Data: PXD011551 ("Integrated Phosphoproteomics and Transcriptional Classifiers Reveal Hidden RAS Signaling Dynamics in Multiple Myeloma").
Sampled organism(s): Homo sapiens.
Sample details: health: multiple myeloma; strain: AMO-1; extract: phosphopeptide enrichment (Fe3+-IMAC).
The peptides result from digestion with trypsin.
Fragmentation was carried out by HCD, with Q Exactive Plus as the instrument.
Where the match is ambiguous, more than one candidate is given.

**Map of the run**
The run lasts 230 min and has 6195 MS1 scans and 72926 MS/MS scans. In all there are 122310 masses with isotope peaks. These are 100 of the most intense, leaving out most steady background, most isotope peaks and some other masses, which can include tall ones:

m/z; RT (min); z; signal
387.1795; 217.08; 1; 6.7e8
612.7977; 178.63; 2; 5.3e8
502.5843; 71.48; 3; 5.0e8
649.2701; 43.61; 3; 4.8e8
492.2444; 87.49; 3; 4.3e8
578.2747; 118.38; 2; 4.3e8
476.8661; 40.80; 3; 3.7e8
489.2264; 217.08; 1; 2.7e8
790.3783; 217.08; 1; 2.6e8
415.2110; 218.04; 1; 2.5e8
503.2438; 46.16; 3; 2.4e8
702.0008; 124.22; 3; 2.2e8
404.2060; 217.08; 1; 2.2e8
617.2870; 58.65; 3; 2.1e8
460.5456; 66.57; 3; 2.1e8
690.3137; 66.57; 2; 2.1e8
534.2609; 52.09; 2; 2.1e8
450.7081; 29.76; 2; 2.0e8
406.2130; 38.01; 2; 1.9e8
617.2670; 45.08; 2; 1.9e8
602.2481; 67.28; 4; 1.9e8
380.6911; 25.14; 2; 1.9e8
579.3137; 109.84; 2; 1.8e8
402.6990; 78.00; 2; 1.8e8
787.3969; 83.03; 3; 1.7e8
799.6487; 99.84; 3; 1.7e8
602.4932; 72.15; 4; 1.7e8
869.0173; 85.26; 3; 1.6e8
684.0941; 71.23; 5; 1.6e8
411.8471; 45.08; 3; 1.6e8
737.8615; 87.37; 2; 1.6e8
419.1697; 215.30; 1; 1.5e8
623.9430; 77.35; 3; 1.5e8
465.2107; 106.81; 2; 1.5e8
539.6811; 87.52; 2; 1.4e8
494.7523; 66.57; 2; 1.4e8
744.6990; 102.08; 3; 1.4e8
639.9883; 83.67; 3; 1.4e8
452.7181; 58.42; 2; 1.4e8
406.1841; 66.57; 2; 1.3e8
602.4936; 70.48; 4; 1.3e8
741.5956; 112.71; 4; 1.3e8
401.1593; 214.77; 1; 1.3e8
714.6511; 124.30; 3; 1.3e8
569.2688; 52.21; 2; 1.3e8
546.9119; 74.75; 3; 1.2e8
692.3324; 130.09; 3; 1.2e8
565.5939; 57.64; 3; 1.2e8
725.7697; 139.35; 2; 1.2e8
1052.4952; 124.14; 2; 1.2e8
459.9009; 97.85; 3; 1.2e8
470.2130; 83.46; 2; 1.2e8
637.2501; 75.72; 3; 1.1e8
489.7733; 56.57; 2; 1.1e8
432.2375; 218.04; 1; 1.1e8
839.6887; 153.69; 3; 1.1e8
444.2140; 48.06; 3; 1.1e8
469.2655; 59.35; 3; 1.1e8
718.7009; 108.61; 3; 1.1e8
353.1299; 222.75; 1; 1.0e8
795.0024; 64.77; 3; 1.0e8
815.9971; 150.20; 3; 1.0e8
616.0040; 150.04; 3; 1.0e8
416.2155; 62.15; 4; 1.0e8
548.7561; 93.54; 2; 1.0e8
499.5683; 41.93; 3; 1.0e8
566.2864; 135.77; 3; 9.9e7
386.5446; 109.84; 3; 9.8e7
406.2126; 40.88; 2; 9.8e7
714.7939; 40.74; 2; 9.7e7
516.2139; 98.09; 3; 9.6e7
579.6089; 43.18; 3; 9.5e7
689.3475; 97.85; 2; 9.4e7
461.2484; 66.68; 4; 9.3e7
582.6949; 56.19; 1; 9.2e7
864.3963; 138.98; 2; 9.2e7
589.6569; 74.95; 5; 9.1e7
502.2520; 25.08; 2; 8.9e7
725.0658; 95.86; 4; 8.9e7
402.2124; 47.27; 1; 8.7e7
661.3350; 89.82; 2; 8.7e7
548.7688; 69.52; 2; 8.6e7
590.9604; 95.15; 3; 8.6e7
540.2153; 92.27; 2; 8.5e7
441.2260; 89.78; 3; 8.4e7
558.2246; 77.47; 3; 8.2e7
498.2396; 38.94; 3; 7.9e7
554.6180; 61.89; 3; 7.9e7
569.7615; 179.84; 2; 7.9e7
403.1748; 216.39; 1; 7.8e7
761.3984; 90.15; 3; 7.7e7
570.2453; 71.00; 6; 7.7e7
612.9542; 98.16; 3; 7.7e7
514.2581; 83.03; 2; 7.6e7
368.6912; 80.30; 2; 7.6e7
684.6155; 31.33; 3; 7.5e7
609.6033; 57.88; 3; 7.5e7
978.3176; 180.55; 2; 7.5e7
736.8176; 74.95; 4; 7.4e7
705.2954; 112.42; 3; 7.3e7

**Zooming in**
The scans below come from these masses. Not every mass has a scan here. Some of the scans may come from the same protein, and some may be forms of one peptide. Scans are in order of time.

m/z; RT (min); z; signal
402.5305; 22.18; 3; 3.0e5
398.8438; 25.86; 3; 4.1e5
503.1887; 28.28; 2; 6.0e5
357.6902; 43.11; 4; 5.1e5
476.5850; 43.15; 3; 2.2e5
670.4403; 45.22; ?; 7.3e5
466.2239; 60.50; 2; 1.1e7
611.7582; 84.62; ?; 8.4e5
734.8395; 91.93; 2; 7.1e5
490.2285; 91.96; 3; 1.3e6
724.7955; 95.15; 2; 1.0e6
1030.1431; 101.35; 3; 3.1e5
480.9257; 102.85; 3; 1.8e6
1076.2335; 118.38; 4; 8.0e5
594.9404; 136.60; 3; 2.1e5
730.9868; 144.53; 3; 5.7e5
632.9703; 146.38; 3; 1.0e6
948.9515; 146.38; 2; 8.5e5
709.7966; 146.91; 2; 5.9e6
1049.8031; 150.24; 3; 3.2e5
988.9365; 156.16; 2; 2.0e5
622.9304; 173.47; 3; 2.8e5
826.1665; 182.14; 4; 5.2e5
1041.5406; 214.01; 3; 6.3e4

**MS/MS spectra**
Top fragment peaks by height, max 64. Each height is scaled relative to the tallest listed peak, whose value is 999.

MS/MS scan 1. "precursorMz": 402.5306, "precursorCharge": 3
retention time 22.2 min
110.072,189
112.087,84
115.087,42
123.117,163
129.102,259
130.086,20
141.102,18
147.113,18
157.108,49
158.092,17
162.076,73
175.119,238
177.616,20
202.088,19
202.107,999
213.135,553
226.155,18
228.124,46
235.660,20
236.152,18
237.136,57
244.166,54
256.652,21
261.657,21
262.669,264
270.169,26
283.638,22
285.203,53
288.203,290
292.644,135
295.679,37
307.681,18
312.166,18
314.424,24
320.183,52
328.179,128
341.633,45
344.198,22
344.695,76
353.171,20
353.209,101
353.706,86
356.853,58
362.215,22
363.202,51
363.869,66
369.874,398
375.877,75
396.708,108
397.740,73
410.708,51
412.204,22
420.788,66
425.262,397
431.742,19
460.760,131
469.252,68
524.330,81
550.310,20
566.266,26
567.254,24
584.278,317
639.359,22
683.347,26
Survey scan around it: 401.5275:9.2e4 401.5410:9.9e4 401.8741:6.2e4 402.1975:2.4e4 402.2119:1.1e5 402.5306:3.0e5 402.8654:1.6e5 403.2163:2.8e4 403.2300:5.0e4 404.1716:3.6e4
Peak labels: 175.119 y1+; 288.203 y2+; 425.262 y3+; 213.135 y3++; 524.330 y4+; 262.669 y4++; 639.359 y5+; 320.183 y5++; 285.203 b2+; 341.633 b5++; 157.108 y1-H2O+; 158.092 y1-NH3+; 412.204 y7-H3PO4++; 177.616 b3-H3PO4++; 469.252 b4-H3PO4+; 584.278 b5-H3PO4+; 292.644 b5-H3PO4++; 683.347 b6-H3PO4+; 410.708 b7-H3PO4++; 369.874 p-H3PO4+++; 237.136 int VH; 110.072 imm. H; 112.087 imm. R-NH3
Candidate: RKS[+79.9663]DDVHLR
Conf.: almost certain, 99%
Source protein: Lysine-specific demethylase 2B (KDM2B, Q8NHM5)

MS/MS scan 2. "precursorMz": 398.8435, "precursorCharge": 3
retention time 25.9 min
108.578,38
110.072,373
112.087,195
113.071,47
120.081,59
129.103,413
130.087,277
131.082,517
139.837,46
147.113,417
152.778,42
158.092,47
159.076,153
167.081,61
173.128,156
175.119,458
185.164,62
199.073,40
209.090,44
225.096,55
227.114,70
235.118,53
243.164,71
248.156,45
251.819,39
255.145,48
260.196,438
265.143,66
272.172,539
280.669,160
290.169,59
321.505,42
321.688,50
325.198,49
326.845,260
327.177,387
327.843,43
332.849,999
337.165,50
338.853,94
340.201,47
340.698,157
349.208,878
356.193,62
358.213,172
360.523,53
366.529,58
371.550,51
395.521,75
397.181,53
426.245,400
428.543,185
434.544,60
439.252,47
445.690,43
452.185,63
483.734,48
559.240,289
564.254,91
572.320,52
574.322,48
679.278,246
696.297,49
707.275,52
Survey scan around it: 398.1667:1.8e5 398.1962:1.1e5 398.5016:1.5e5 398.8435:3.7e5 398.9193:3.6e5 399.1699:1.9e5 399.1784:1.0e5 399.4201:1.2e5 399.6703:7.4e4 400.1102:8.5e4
Peak labels: 147.113 y1+; 260.196 y2+; 574.322 y5+; 356.193 y6++; 159.076 b2+; 129.103 y1-H2O+; 130.087 y1-NH3+; 131.082 a2+; 452.185 int HQAD; 110.072 imm. H
Candidate: SASAS[+79.9663]HQADIK
Conf.: about even, 60%
Could also be: SAS[+79.9663]ASHQADIK - less likely, 35%
Localization is not certain.
Source protein: Delta(14)-sterol reductase LBR (LBR, Q14739)

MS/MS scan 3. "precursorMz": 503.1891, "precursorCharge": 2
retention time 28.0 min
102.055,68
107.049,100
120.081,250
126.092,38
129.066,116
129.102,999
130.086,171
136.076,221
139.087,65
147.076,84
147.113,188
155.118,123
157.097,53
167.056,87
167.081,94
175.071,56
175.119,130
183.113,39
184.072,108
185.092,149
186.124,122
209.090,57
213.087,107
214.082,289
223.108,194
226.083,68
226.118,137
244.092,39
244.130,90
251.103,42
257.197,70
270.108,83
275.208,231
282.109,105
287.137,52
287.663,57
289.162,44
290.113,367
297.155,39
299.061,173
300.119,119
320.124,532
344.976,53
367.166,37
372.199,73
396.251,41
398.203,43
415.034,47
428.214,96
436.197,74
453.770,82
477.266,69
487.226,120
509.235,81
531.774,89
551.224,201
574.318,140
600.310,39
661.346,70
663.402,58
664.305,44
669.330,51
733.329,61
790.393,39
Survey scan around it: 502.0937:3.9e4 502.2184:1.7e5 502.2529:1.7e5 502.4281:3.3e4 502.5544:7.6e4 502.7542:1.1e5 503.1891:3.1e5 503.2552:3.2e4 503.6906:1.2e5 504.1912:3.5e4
Peak labels: 175.119 y1+; 289.162 y2+; 436.197 y3+; 551.224 y4+; 664.305 y5+; 175.071 b2+; 372.199 y3-CH4SO+; 487.226 y4-CH4SO+; 600.310 y5-CH4SO+; 733.329 y6-H3PO4+; 367.166 y6-H3PO4++; 244.092 b3-H3PO4+; 147.076 a2+
Candidate: SSS[+79.9663]LDM[+15.9949]NR
Conf.: highly likely, 90%
Source protein: RalBP1-associated Eps domain-containing protein 1 (REPS1, Q96D71)

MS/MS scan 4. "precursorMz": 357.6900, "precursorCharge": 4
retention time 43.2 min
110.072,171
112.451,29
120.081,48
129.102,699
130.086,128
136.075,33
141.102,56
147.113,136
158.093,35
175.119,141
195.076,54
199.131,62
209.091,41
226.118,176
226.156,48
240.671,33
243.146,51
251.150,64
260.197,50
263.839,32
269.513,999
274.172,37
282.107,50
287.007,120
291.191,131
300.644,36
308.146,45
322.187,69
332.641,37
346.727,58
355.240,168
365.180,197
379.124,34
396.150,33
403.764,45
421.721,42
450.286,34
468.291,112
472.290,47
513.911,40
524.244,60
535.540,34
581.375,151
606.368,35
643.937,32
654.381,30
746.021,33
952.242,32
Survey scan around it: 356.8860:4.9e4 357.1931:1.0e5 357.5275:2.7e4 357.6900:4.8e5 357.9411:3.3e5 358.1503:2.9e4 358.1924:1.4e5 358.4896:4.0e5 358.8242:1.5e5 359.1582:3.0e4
Peak labels: 147.113 y1+; 260.197 y2+; 199.131 y3++; 468.291 y4+; 581.375 y5+; 291.191 y5++; 355.240 y6++; 403.764 y7++; 269.513 y7+++; 243.146 b2+; 129.102 y1-H2O+; 130.086 y1-NH3+; 450.286 y4-H2O+; 346.727 y6-NH3++; 226.118 b2-NH3+; 322.187 b3-H2O+; 524.244 b5-H3PO4+; 226.156 int PK; 251.150 int HL; 110.072 imm. H
Candidate: KNPS[+79.9663]DPKLAHLK
Conf.: almost certain, 99%
Source protein: Delta(14)-sterol reductase LBR (LBR, Q14739)

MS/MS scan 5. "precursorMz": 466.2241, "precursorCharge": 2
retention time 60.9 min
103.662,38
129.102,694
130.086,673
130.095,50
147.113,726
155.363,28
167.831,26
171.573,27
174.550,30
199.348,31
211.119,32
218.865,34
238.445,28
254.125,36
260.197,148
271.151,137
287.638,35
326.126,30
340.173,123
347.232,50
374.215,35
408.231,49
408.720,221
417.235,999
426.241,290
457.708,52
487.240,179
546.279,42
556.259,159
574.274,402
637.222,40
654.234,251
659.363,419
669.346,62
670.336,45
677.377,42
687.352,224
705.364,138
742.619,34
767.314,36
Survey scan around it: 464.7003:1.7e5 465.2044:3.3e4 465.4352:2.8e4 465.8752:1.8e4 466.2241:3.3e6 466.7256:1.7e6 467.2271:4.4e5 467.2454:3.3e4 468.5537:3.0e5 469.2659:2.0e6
Peak labels: 147.113 y1+; 260.197 y2+; 347.232 y3+; 271.151 b2+; 129.102 y1-H2O+; 130.086 y1-NH3+; 254.125 b2-NH3+; 340.173 b3-H3PO4+; 487.240 b4-H3PO4+; 574.274 b5-H3PO4+; 654.234 b5-H2O+; 287.638 b5-H3PO4++; 687.352 b6-H3PO4+; 767.314 b6-H2O+; 417.235 p-H3PO4++; 457.708 p-NH3++
Candidate: NRS[+79.9663]FSLK
Conf.: highly likely, 95%
Source protein: ATP-dependent RNA helicase DDX39A (DDX39A, O00148) (or a close relative)

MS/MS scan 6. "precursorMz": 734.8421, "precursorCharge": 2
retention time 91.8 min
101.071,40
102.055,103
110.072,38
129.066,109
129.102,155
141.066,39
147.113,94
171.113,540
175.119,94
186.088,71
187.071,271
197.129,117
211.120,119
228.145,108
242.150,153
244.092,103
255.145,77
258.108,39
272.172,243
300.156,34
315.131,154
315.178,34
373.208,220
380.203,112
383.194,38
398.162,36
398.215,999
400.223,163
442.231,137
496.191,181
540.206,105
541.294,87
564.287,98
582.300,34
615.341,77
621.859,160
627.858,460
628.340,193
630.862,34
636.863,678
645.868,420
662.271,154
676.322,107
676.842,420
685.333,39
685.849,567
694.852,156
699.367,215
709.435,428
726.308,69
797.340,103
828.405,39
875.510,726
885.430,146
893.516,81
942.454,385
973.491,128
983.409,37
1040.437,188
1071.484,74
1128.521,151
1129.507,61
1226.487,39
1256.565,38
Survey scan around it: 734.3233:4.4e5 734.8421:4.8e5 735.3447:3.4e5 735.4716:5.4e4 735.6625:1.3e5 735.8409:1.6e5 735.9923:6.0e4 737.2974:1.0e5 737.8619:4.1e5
Peak labels: 175.119 y1+; 272.172 y2+; 709.435 y6+; 973.491 y8+; 228.145 b2+; 315.178 b3+; 496.191 b4+; 255.145 y2-NH3+; 875.510 y8-H3PO4+; 211.120 b2-NH3+; 398.215 b4-H3PO4+; 662.271 b6-H3PO4+; 685.849 p-H3PO4++; 101.071 imm. Q
Candidate: ARST[+79.9663]PS[+79.9663]PVLQPR
Conf.: almost certain, 98%
Source protein: Histone-lysine N-methyltransferase, H3 lysine-79 specific (DOT1L, Q8TEK3)

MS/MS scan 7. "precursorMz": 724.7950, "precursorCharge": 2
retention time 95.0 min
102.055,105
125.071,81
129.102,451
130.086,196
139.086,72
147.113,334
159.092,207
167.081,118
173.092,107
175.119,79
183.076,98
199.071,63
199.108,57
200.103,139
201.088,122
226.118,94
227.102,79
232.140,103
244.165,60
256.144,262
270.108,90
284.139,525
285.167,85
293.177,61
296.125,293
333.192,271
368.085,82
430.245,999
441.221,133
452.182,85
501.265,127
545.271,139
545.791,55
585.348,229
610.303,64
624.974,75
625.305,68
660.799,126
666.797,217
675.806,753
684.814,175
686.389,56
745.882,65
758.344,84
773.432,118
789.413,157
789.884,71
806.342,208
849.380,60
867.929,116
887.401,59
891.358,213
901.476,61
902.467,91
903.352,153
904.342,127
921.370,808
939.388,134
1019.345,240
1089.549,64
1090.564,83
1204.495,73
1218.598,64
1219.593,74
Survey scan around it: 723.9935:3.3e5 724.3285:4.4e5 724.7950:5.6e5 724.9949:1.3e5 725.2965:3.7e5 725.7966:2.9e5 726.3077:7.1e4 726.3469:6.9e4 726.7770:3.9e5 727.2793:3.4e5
Peak labels: 147.113 y1+; 333.192 y2+; 430.245 y3+; 545.271 y4+; 285.167 b2+; 1019.345 b8+; 129.102 y1-H2O+; 130.086 y1-NH3+; 441.221 b4-H3PO4+; 806.342 b7-H3PO4+; 921.370 b8-H3PO4+; 1204.495 b10-H3PO4+; 675.806 p-H3PO4++; 256.144 int PW-CO; 284.139 int PW; 159.092 imm. W
Candidate: RQSS[+79.9663]SYDDPWK
Conf.: about even, 45%
Could also be: RQS[+79.9663]SSYDDPWK - less likely, 35%; RQSSS[+79.9663]YDDPWK - less likely, 20%
Localization is not certain.
Source protein: RalBP1-associated Eps domain-containing protein 1 (REPS1, Q96D71)

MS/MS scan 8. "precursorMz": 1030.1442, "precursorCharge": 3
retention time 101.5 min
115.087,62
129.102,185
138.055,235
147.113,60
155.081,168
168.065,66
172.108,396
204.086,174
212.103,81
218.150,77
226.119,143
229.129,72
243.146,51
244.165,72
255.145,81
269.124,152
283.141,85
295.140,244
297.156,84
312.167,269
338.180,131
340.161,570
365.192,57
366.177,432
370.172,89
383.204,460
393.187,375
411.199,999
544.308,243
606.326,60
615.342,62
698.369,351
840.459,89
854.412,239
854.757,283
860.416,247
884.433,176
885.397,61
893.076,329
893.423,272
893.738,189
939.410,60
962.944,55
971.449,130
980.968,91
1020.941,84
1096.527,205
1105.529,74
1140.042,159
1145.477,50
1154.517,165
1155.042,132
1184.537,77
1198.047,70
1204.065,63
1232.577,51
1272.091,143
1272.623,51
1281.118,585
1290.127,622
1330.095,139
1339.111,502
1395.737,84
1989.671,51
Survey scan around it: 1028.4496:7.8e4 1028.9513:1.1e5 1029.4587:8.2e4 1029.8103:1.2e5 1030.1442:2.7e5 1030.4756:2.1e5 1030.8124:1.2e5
Peak labels: 147.113 y1+; 218.150 y2+; 544.308 y6+; 615.342 y7+; 840.459 y10+; 606.326 y14++; 1395.737 y16+; 698.369 y16++; 1198.047 y27++; 1339.111 y31++; 212.103 b3+; 269.124 b4+; 340.161 b5+; 411.199 b6+; 129.102 y1-H2O+; 1290.127 y31-H3PO4++; 1330.095 y31-H2O++; 393.187 b6-H2O+; 1272.091 b32-H3PO4++; 312.167 a5+; 383.204 a6+; 155.081 int GP; 226.119 int PGA; 283.141 int GPGA; 297.156 int PGAA; 370.172 int PGGAS
Candidate: GGPGAAPGGASPASSSSAASS[+79.9663]PSSGRAPGAAPSAAAK selected as M+1
Conf.: about even, 40%
Could also be: GGPGAAPGGASPASSSSAAS[+79.9663]SPSSGRAPGAAPSAAAK selected as M+1 - less likely, 10%; GGPGAAPGGASPAS[+79.9663]SSSAASSPSSGRAPGAAPSAAAK selected as M+1 - less likely, 10%; GGPGAAPGGASPASSSS[+79.9663]AASSPSSGRAPGAAPSAAAK selected as M+1 - less likely, 10%; other - less likely, 30%
Localization is not certain.
Source protein: Krueppel-like factor 16 (KLF16, Q9BXK1), if the peptide is right

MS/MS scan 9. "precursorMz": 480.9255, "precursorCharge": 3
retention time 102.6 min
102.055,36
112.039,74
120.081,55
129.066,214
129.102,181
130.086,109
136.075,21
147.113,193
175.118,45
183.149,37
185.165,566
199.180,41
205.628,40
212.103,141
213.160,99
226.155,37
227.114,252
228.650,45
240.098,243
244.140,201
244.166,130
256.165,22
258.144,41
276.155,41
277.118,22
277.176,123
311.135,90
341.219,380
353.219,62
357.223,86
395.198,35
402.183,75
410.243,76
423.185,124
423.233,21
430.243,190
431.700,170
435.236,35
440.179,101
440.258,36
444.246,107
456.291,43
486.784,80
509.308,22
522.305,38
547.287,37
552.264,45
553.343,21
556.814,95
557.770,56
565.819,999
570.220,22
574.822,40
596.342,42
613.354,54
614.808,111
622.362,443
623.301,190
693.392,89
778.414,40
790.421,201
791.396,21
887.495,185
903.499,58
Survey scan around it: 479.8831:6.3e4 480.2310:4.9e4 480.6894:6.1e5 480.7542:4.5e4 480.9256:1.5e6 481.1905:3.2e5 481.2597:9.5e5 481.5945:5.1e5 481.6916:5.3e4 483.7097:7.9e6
Peak labels: 147.113 y1+; 244.166 y2+; 341.219 y3+; 614.808 y11++; 213.160 b2+; 456.291 b4+; 228.650 b4++; 553.343 b5+; 277.176 b5++; 129.102 y1-H2O+; 130.086 y1-NH3+; 226.155 y2-H2O+; 410.243 y4-H3PO4+; 509.308 y5-H3PO4+; 596.342 y6-H3PO4+; 693.392 y7-H3PO4+; 887.495 y9-H3PO4+; 522.305 y10-H3PO4++; 565.819 y11-H3PO4++; 622.362 y12-H3PO4++; 185.165 a2+; 244.140 int SR; 357.223 int ISR
Candidate: VISRPPPSVS[+79.9663]PPK
Conf.: highly likely, 95%
Could also be: VISRPPPS[+79.9663]VSPPK - less likely, 5%
Localization is not certain.
Source protein: Lysine-specific demethylase 2B (KDM2B, Q8NHM5)

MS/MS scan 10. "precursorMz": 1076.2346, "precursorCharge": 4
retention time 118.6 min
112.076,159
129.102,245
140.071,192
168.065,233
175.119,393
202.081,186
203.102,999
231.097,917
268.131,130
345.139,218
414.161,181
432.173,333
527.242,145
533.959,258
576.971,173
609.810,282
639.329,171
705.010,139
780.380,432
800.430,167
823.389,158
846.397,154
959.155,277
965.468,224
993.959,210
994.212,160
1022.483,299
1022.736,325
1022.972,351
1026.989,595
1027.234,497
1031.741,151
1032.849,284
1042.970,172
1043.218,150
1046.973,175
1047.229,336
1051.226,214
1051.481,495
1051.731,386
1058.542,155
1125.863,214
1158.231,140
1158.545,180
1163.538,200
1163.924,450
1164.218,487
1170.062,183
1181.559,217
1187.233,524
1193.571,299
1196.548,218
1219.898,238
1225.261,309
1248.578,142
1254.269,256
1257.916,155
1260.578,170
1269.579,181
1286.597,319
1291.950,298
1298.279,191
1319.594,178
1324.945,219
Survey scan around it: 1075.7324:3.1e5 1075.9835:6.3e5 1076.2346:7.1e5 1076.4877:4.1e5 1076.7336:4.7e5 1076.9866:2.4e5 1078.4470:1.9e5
Peak labels: 175.119 y1+; 609.810 y10++; 800.430 y13++; 533.959 y13+++; 576.971 y14+++; 231.097 b2+; 345.139 b3+; 432.173 b4+; 1170.062 y20-H3PO4++; 414.161 b4-H2O+; 527.242 b5-H2O+; 203.102 a2+; 1051.226 p-H3PO4++++; 1051.481 p-H3PO4++++ M+1; 1051.731 p-H3PO4++++ M+2
Candidate: TENSLANENQQPIKS[+79.9663]EPES[+79.9663]EGEEPKRPPGIC[+57.0215]ERPHR selected as M+2
Conf.: about even, 40%
Could also be: TENSLAN[+0.9840]ENQQPIKS[+79.9663]EPES[+79.9663]EGEEPKRPPGIC[+57.0215]ERPHR selected as M+1 - less likely, 5%; TENSLANEN[+0.9840]QQPIKS[+79.9663]EPES[+79.9663]EGEEPKRPPGIC[+57.0215]ERPHR selected as M+1 - less likely, 5%; other - about even, 50%
A deamidated peptide is hard to tell from a heavier isotope of the unmodified one.
Source protein: Lysine-specific demethylase 2B (KDM2B, Q8NHM5), if the peptide is right

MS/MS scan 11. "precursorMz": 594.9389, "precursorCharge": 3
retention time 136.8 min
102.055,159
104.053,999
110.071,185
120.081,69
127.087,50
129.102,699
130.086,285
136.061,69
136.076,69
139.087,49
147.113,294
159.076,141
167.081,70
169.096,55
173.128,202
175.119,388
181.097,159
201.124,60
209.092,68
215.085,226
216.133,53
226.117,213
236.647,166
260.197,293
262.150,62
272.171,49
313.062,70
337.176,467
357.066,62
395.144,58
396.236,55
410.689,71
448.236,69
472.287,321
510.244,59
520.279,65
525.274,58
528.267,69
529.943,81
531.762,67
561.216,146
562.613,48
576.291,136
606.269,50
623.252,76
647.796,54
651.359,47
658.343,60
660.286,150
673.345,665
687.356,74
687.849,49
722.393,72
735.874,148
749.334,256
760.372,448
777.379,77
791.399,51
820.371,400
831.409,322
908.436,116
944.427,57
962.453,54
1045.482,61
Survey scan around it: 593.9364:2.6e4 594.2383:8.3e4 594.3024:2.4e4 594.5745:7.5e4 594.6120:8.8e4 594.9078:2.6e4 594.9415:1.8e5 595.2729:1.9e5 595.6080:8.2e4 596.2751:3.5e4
Peak labels: 147.113 y1+; 260.197 y2+; 520.279 y4+; 777.379 y6+; 908.436 y7+; 1045.482 y8+; 687.356 y11++; 735.874 y12++; 313.062 b2+; 129.102 y1-H2O+; 130.086 y1-NH3+; 215.085 b2-H3PO4+; 623.252 b10-H2O++; 102.055 imm. E; 104.053 imm. M; 110.071 imm. H
Candidate: MT[+79.9663]PSKIHMQEMELK
Conf.: almost certain, 99%
Source protein: RalBP1-associated Eps domain-containing protein 1 (REPS1, Q96D71)

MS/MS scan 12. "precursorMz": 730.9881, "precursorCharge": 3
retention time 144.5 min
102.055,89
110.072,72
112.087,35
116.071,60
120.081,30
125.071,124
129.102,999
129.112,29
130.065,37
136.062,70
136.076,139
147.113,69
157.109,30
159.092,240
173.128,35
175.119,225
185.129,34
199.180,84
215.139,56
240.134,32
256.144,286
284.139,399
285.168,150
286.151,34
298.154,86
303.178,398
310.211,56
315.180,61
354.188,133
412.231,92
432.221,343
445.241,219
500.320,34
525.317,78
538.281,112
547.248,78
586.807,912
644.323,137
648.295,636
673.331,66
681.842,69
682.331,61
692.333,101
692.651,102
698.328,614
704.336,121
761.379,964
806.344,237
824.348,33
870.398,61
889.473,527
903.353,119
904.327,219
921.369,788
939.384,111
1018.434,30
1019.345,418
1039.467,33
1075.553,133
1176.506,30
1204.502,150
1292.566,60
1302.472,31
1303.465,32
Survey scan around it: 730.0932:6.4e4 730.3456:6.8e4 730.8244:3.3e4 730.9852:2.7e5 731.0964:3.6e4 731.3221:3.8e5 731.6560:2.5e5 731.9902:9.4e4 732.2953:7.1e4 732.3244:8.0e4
Peak labels: 175.119 y1+; 303.178 y2+; 432.221 y3+; 547.248 y4+; 648.295 y5+; 761.379 y6+; 889.473 y7+; 445.241 y7++; 1075.553 y8+; 538.281 y8++; 586.807 y9++; 644.323 y10++; 870.398 y14++; 285.168 b2+; 904.327 b7+; 1019.345 b8+; 1302.472 b10+; 157.109 y1-H2O+; 286.151 y2-NH3+; 354.188 b3-H3PO4+; 806.344 b7-H3PO4+; 921.369 b8-H3PO4+; 1204.502 b10-H3PO4+; 129.112 a1+; 698.328 p-H3PO4+++; 215.139 int IT; 256.144 int PW-CO; 284.139 int PW; 315.180 int WK; 525.317 int PWKI; 102.055 imm. E; 112.087 imm. R-NH3; 136.076 imm. Y; 159.092 imm. W; 1303.465 b10+ M+1
Candidate: RQS[+79.9663]SSYDDPWKITDEQR
Conf.: highly likely, 95%
Source protein: RalBP1-associated Eps domain-containing protein 1 (REPS1, Q96D71)

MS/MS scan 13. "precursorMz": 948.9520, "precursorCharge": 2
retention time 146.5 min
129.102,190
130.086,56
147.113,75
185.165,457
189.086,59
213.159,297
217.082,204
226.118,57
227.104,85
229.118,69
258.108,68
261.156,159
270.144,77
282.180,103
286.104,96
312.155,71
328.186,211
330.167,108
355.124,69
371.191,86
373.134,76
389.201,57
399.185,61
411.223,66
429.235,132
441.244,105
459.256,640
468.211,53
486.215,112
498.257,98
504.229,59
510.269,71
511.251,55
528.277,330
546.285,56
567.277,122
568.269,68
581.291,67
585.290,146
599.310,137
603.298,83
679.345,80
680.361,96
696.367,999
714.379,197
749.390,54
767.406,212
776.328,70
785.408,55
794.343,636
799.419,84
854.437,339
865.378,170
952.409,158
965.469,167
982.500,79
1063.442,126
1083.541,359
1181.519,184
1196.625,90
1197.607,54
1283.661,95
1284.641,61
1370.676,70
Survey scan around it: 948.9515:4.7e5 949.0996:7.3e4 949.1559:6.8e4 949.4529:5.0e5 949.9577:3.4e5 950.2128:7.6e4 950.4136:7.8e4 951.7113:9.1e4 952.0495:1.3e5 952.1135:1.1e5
Peak labels: 147.113 y1+; 261.156 y2+; 459.256 y4+; 794.343 y7+; 865.378 y8+; 952.409 y9+; 1181.519 y11+; 213.159 b2+; 328.186 b3+; 429.235 b4+; 603.298 b6+; 129.102 y1-H2O+; 130.086 y1-NH3+; 441.244 y4-H2O+; 528.277 y5-H3PO4+; 599.310 y6-H3PO4+; 696.367 y7-H3PO4+; 776.328 y7-H2O+; 767.406 y8-H3PO4+; 854.437 y9-H3PO4+; 982.500 y10-H3PO4+; 1063.442 y10-NH3+; 1083.541 y11-H3PO4+; 1196.625 y12-H3PO4+; 1283.661 y13-H3PO4+; 411.223 b4-H2O+; 498.257 b5-H2O+; 585.290 b6-H2O+; 799.419 b8-H2O+; 185.165 a2+; 189.086 int TS; 217.082 int DT; 229.118 int LD; 312.155 int LDT-H2O; 330.167 int LDT; 389.201 int TSSL
Candidate: VLDTSSLTQSAPAS[+79.9663]PTNK
Conf.: almost certain, 99%
Source protein: Regulatory-associated protein of mTOR (RPTOR, Q8N122)

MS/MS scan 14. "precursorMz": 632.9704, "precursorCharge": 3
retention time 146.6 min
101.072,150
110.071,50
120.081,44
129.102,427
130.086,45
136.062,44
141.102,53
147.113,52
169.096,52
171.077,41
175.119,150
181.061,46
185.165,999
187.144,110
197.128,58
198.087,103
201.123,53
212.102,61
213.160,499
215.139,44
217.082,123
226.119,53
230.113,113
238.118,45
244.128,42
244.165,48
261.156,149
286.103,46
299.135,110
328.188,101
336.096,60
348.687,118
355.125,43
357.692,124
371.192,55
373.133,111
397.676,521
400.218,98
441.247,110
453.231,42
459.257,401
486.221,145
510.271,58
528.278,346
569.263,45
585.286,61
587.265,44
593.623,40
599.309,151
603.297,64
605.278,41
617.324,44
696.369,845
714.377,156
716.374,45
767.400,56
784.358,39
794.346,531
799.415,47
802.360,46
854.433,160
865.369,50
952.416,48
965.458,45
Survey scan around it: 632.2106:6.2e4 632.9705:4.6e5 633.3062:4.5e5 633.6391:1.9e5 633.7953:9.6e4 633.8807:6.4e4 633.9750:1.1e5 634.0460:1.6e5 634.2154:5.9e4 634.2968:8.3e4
Same neutral mass as scan 13, at another charge and at about the same time. Shared peaks include that scan's b2+, b3+, b6+, y1+, y2+, y4+, y7+ and y9+.
Peak labels: 147.113 y1+; 261.156 y2+; 459.257 y4+; 794.346 y7+; 397.676 y7++; 952.416 y9+; 213.160 b2+; 328.188 b3+; 603.297 b6+; 716.374 b7+; 129.102 y1-H2O+; 130.086 y1-NH3+; 244.128 y2-NH3+; 441.247 y4-H2O+; 528.278 y5-H3PO4+; 599.309 y6-H3PO4+; 696.369 y7-H3PO4+; 348.687 y7-H3PO4++; 767.400 y8-H3PO4+; 854.433 y9-H3PO4+; 585.286 b6-H2O+; 799.415 b8-H2O+; 185.165 a2+; 141.102 int AP-CO; 169.096 int AP; 187.144 int LT-CO; 197.128 int LT-H2O; 201.123 int SL; 212.102 int TQ-H2O; 215.139 int LT; 217.082 int DT; 230.113 int TQ; 336.096 int PAS[+79.9663]; 101.072 imm. Q
Candidate: VLDTSSLTQSAPAS[+79.9663]PTNK
Conf.: almost certain, 99%
Source protein: Regulatory-associated protein of mTOR (RPTOR, Q8N122)

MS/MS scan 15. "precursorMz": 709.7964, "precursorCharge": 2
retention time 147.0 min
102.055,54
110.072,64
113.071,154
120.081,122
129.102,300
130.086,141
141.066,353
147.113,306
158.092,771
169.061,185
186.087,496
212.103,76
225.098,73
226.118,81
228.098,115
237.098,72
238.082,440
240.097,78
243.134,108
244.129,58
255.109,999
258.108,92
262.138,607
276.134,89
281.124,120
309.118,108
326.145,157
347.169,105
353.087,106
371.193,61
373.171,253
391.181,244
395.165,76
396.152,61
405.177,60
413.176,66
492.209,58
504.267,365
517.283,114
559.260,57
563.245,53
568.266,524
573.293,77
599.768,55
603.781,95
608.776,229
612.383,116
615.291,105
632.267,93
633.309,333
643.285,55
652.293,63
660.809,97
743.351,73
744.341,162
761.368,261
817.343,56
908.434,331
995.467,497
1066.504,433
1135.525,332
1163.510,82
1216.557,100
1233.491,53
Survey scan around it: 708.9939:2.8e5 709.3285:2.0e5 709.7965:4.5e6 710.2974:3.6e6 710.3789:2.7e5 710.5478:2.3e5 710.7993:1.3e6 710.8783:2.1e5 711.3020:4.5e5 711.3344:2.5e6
Peak labels: 147.113 y1+; 262.138 y2+; 391.181 y3+; 504.267 y4+; 633.309 y5+; 761.368 y6+; 908.434 y7+; 995.467 y8+; 1066.504 y9+; 186.087 b2+; 353.087 b3+; 129.102 y1-H2O+; 130.086 y1-NH3+; 244.129 y2-H2O+; 373.171 y3-H2O+; 743.351 y6-H2O+; 744.341 y6-NH3+; 1135.525 y10-H3PO4+; 568.266 y10-H3PO4++; 603.781 y11-H3PO4++; 169.061 b2-NH3+; 255.109 b3-H3PO4+; 326.145 b4-H3PO4+; 413.176 b5-H3PO4+; 817.343 b8-H3PO4+; 158.092 a2+; 660.809 p-H3PO4++; 240.097 int QE-H2O; 243.134 int EL; 258.108 int QE; 276.134 int FQ; 371.193 int QEL; 405.177 int FQE; 492.209 int SFQE; 102.055 imm. E; 120.081 imm. F
Candidate: NAS[+79.9663]ASFQELEDK
Conf.: almost certain, 99%
Source protein: DnaJ homolog subfamily C member 2 (DNAJC2, Q99543)

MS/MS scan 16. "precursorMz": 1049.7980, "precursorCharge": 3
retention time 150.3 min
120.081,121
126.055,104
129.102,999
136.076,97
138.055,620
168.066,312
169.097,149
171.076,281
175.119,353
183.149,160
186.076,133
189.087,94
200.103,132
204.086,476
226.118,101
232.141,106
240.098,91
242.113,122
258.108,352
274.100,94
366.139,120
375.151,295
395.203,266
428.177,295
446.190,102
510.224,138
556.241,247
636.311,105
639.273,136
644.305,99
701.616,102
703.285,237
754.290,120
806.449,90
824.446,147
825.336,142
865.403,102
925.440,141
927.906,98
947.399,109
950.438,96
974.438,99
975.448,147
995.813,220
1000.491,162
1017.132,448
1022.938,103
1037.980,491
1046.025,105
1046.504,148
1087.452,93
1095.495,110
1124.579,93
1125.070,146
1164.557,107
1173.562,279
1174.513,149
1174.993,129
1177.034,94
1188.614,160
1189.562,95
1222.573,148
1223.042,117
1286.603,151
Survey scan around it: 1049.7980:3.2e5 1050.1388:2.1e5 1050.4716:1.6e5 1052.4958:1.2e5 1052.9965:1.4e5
Peak labels: 824.446 y6+; 1189.562 y9+; 1286.603 y10+; 947.399 y15++; 1222.573 y21++; 189.087 b2+; 375.151 b4+; 446.190 b5+; 703.285 b7+; 129.102 y1-H2O+; 806.449 y6-H2O+; 974.438 y7-NH3+; 1188.614 y10-H3PO4+; 1037.980 y17-NH3++; 1046.025 y18-H3PO4++; 1173.562 y21-H3PO4++; 171.076 b2-H2O+; 242.113 b3-H2O+; 428.177 b5-H2O+; 556.241 b6-H2O+; 258.108 int ADA; 975.448 y7-NH3+ M+1
Candidate: TSADAQEPASPVVSPQQS[+79.9663]PPTS[+79.9663]PHTWRK selected as M+1
Conf.: about even, 55%
Could also be: TSADAQEPASPVVS[+79.9663]PQQSPPTS[+79.9663]PHTWRK selected as M+1 - less likely, 20%; other - less likely, 25%
Localization is not certain.
Source protein: RalBP1-associated Eps domain-containing protein 1 (REPS1, Q96D71), if the peptide is right

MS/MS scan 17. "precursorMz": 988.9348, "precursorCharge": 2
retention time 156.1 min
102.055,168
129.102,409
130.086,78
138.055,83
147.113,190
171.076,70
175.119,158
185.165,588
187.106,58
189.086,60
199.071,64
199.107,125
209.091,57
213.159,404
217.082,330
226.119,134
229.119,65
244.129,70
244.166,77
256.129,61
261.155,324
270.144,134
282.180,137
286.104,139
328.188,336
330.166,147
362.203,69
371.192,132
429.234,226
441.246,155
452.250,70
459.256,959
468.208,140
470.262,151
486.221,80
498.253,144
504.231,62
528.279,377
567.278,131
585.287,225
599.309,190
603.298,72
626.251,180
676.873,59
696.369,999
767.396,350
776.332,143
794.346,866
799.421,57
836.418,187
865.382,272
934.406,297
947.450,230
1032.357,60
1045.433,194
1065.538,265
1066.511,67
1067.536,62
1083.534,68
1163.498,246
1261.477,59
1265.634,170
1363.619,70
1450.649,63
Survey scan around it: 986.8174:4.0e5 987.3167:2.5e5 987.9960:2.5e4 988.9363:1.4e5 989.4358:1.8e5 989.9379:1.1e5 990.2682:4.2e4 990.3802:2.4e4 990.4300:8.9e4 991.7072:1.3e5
Against scan 13, the neutral mass is about 79.97 Da heavier. The peaks in common include that scan's b3+, b4+, b6+, y1+, y2+, y4+, y7+ and y8+. Shifted by that mass: that scan's y11+ to 1261.477.
Peak labels: 147.113 y1+; 261.155 y2+; 362.203 y3+; 459.256 y4+; 626.251 y5+; 794.346 y7+; 865.382 y8+; 1261.477 y11+; 213.159 b2+; 328.188 b3+; 429.234 b4+; 603.298 b6+; 129.102 y1-H2O+; 130.086 y1-NH3+; 244.129 y2-NH3+; 441.246 y4-H2O+; 528.279 y5-H3PO4+; 599.309 y6-H3PO4+; 696.369 y7-H3PO4+; 776.332 y7-H2O+; 767.396 y8-H3PO4+; 934.406 y9-H3PO4+; 1163.498 y11-H3PO4+; 1363.619 y13-H3PO4+; 1450.649 y14-H3PO4+; 498.253 b5-H2O+; 585.287 b6-H2O+; 799.421 b8-H2O+; 185.165 a2+; 171.076 int TS-H2O; 189.086 int TS; 199.071 int DT-H2O; 199.107 int PT; 217.082 int DT; 229.119 int LD; 330.166 int LDT
Candidate: VLDTSSLTQS[+79.9663]APAS[+79.9663]PTNK
Conf.: more likely than not, 75%
Could also be: VLDTSSLT[+79.9663]QSAPAS[+79.9663]PTNK - less likely, 20%
Localization is not certain.
Source protein: Regulatory-associated protein of mTOR (RPTOR, Q8N122)

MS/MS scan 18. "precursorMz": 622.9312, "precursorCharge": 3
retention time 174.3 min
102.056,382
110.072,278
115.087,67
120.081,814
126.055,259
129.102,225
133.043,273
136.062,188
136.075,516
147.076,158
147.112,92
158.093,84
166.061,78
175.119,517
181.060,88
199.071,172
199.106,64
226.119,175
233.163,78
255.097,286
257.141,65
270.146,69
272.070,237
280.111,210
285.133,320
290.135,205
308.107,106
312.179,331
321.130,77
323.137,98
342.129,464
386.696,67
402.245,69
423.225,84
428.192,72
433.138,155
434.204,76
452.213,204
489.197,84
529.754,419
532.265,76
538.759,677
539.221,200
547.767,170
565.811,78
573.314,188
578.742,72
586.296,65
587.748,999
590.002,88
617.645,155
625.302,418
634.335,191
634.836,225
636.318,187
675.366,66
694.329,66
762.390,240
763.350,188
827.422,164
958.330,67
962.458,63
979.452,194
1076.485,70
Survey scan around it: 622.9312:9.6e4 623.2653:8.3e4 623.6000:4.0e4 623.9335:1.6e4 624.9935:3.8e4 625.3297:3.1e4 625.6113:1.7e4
Peak labels: 175.119 y1+; 402.245 y3+; 675.366 y5+; 762.390 y6+; 958.330 b8+; 158.093 y1-NH3+; 428.192 b4-H2O+; 120.081 imm. F; 133.043 imm. C(cam); 136.075 imm. Y
Candidate: SRDSPGY[+79.9663]DFSC[+57.0215]LVQR
Conf.: less likely, 35%
Could also be: SRDS[+79.9663]PGYDFSC[+57.0215]LVQR - less likely, 30%; S[+79.9663]RDSPGYDFSC[+57.0215]LVQR - less likely, 5%; other - less likely, 30%
Localization is not certain.
Source protein: Sterol regulatory element-binding protein cleavage-activating protein (SCAP, Q12770), if the peptide is right

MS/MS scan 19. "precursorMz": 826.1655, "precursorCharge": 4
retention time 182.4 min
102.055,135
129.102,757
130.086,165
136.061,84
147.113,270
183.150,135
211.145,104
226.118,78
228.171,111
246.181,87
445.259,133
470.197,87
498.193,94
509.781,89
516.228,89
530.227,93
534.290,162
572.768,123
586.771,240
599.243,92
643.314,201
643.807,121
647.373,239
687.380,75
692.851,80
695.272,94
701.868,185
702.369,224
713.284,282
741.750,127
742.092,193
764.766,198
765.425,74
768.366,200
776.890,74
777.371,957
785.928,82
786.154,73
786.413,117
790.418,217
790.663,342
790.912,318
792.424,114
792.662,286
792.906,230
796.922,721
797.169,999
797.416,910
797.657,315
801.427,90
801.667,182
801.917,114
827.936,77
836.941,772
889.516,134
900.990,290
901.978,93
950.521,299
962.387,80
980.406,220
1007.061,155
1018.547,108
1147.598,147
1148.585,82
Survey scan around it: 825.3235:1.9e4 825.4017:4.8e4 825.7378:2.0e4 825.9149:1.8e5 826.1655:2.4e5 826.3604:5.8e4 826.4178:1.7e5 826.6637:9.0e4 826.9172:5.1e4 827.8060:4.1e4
Peak labels: 147.113 y1+; 246.181 y2+; 534.290 y5+; 647.373 y6+; 889.516 y8+; 445.259 y8++; 1018.547 y9+; 509.781 y9++; 1147.598 y10+; 687.380 y12++; 836.941 y15++; 900.990 y16++; 950.521 y17++; 1007.061 y18++; 741.750 y20+++; 797.416 y21+++; 498.193 b5+; 599.243 b6+; 713.284 b7+; 129.102 y1-H2O+; 130.086 y1-NH3+; 228.171 y2-H2O+; 827.936 y15-H2O++; 695.272 b7-H2O+; 980.406 b10-H3PO4+; 470.197 a5+; 801.427 p-H3PO4++++; 102.055 imm. E
Candidate: TGSDHTNPTS[+79.9663]PLLVKPSDLLEENKINSSVK selected as M+1
Conf.: highly likely, 85%
Could also be: TGSDHTNPT[+79.9663]SPLLVKPSDLLEENKINSSVK selected as M+1 - less likely, 15%
Localization is not certain.
Source protein: RalBP1-associated Eps domain-containing protein 1 (REPS1, Q96D71)

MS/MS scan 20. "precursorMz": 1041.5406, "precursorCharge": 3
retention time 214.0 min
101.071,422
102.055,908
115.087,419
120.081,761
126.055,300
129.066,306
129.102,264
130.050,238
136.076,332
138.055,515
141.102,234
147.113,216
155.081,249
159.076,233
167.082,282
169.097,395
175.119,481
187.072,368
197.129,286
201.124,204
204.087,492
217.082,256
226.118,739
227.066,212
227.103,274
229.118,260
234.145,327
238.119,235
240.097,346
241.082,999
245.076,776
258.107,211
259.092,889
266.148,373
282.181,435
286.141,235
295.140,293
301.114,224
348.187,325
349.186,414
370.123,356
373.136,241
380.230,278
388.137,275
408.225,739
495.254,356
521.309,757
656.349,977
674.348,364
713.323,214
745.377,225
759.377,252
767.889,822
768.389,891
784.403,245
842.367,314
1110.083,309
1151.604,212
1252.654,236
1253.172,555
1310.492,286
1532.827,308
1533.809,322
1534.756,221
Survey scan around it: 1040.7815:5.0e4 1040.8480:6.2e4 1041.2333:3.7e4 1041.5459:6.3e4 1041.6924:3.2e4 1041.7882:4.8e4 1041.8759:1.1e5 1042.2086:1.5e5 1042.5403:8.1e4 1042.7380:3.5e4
Peak labels: 175.119 y1+; 349.186 y3+; 674.348 y6+; 745.377 y7+; 1532.827 y14+; 1110.083 y20++; 1252.654 y23++; 656.349 y6-H2O+; 1151.604 y21-H2O++; 295.140 b4-H3PO4+; 408.225 b5-H3PO4+; 521.309 b6-H3PO4+; 282.181 int PAL; 120.081 imm. F
Candidate: GS[+79.9663]PALLPSTPTMPLFPHVLDLLAPLDSSR
Conf.: highly likely, 90%
Source protein: Zinc finger CCCH domain-containing protein 7B (ZC3H7B, Q9UGR2)

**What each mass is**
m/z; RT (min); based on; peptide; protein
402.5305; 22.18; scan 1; RKS[+79.9663]DDVHLR; KDM2B
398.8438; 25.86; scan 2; SASAS[+79.9663]HQADIK (site uncertain); LBR
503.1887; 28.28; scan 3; SSS[+79.9663]LDM[+15.9949]NR; REPS1
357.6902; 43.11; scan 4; KNPS[+79.9663]DPKLAHLK; LBR
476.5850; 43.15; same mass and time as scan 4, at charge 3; KNPS[+79.9663]DPKLAHLK; LBR
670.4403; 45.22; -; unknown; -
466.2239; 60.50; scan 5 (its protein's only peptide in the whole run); NRS[+79.9663]FSLK; DDX39A (or a close relative) (rests on one peptide)
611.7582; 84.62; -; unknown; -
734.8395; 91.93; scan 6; ARST[+79.9663]PS[+79.9663]PVLQPR; DOT1L
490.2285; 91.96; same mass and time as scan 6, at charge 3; ARST[+79.9663]PS[+79.9663]PVLQPR; DOT1L
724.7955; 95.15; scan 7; RQSS[+79.9663]SYDDPWK (site uncertain); REPS1
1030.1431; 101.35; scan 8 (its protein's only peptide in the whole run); GGPGAAPGGASPASSSSAASS[+79.9663]PSSGRAPGAAPSAAAK selected as M+1 (only a guess); KLF16, if the peptide is right (rests on one peptide)
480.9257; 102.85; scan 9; VISRPPPSVS[+79.9663]PPK (site uncertain); KDM2B
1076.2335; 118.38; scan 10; TENSLANENQQPIKS[+79.9663]EPES[+79.9663]EGEEPKRPPGIC[+57.0215]ERPHR selected as M+2 (only a guess); KDM2B, if the peptide is right
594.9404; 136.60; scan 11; MT[+79.9663]PSKIHMQEMELK; REPS1
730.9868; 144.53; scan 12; RQS[+79.9663]SSYDDPWKITDEQR; REPS1
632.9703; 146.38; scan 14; VLDTSSLTQSAPAS[+79.9663]PTNK; RPTOR
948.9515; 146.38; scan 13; VLDTSSLTQSAPAS[+79.9663]PTNK; RPTOR
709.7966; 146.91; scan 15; NAS[+79.9663]ASFQELEDK; DNAJC2
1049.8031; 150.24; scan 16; TSADAQEPASPVVSPQQS[+79.9663]PPTS[+79.9663]PHTWRK selected as M+1 (uncertain); REPS1, if the peptide is right
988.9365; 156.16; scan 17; VLDTSSLTQS[+79.9663]APAS[+79.9663]PTNK (site uncertain); RPTOR
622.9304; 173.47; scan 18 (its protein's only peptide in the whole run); SRDSPGY[+79.9663]DFSC[+57.0215]LVQR (only a guess); SCAP, if the peptide is right (rests on one peptide)
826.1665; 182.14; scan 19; TGSDHTNPTS[+79.9663]PLLVKPSDLLEENKINSSVK selected as M+1 (site uncertain); REPS1
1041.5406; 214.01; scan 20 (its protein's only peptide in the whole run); GS[+79.9663]PALLPSTPTMPLFPHVLDLLAPLDSSR; ZC3H7B (rests on one peptide)

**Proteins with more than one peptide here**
- Scans 1 and 9: 2 peptides of Lysine-specific demethylase 2B (KDM2B, Q8NHM5). These scans cover residues 793-801 and 1022-1034 of its 1336 residues. Scan 10 may belong here too.
- Scans 2 and 4: 2 peptides of Delta(14)-sterol reductase LBR (LBR, Q14739). These scans cover residues 97-107 and 513-524 of its 615 residues.
- Scans 3, 7, 11, 12 and 19: 5 peptides of RalBP1-associated Eps domain-containing protein 1 (REPS1, Q96D71). These scans cover residues 270-286, 458-471, 473-502 and 560-567 of its 796 residues. Scan 16 may belong here too.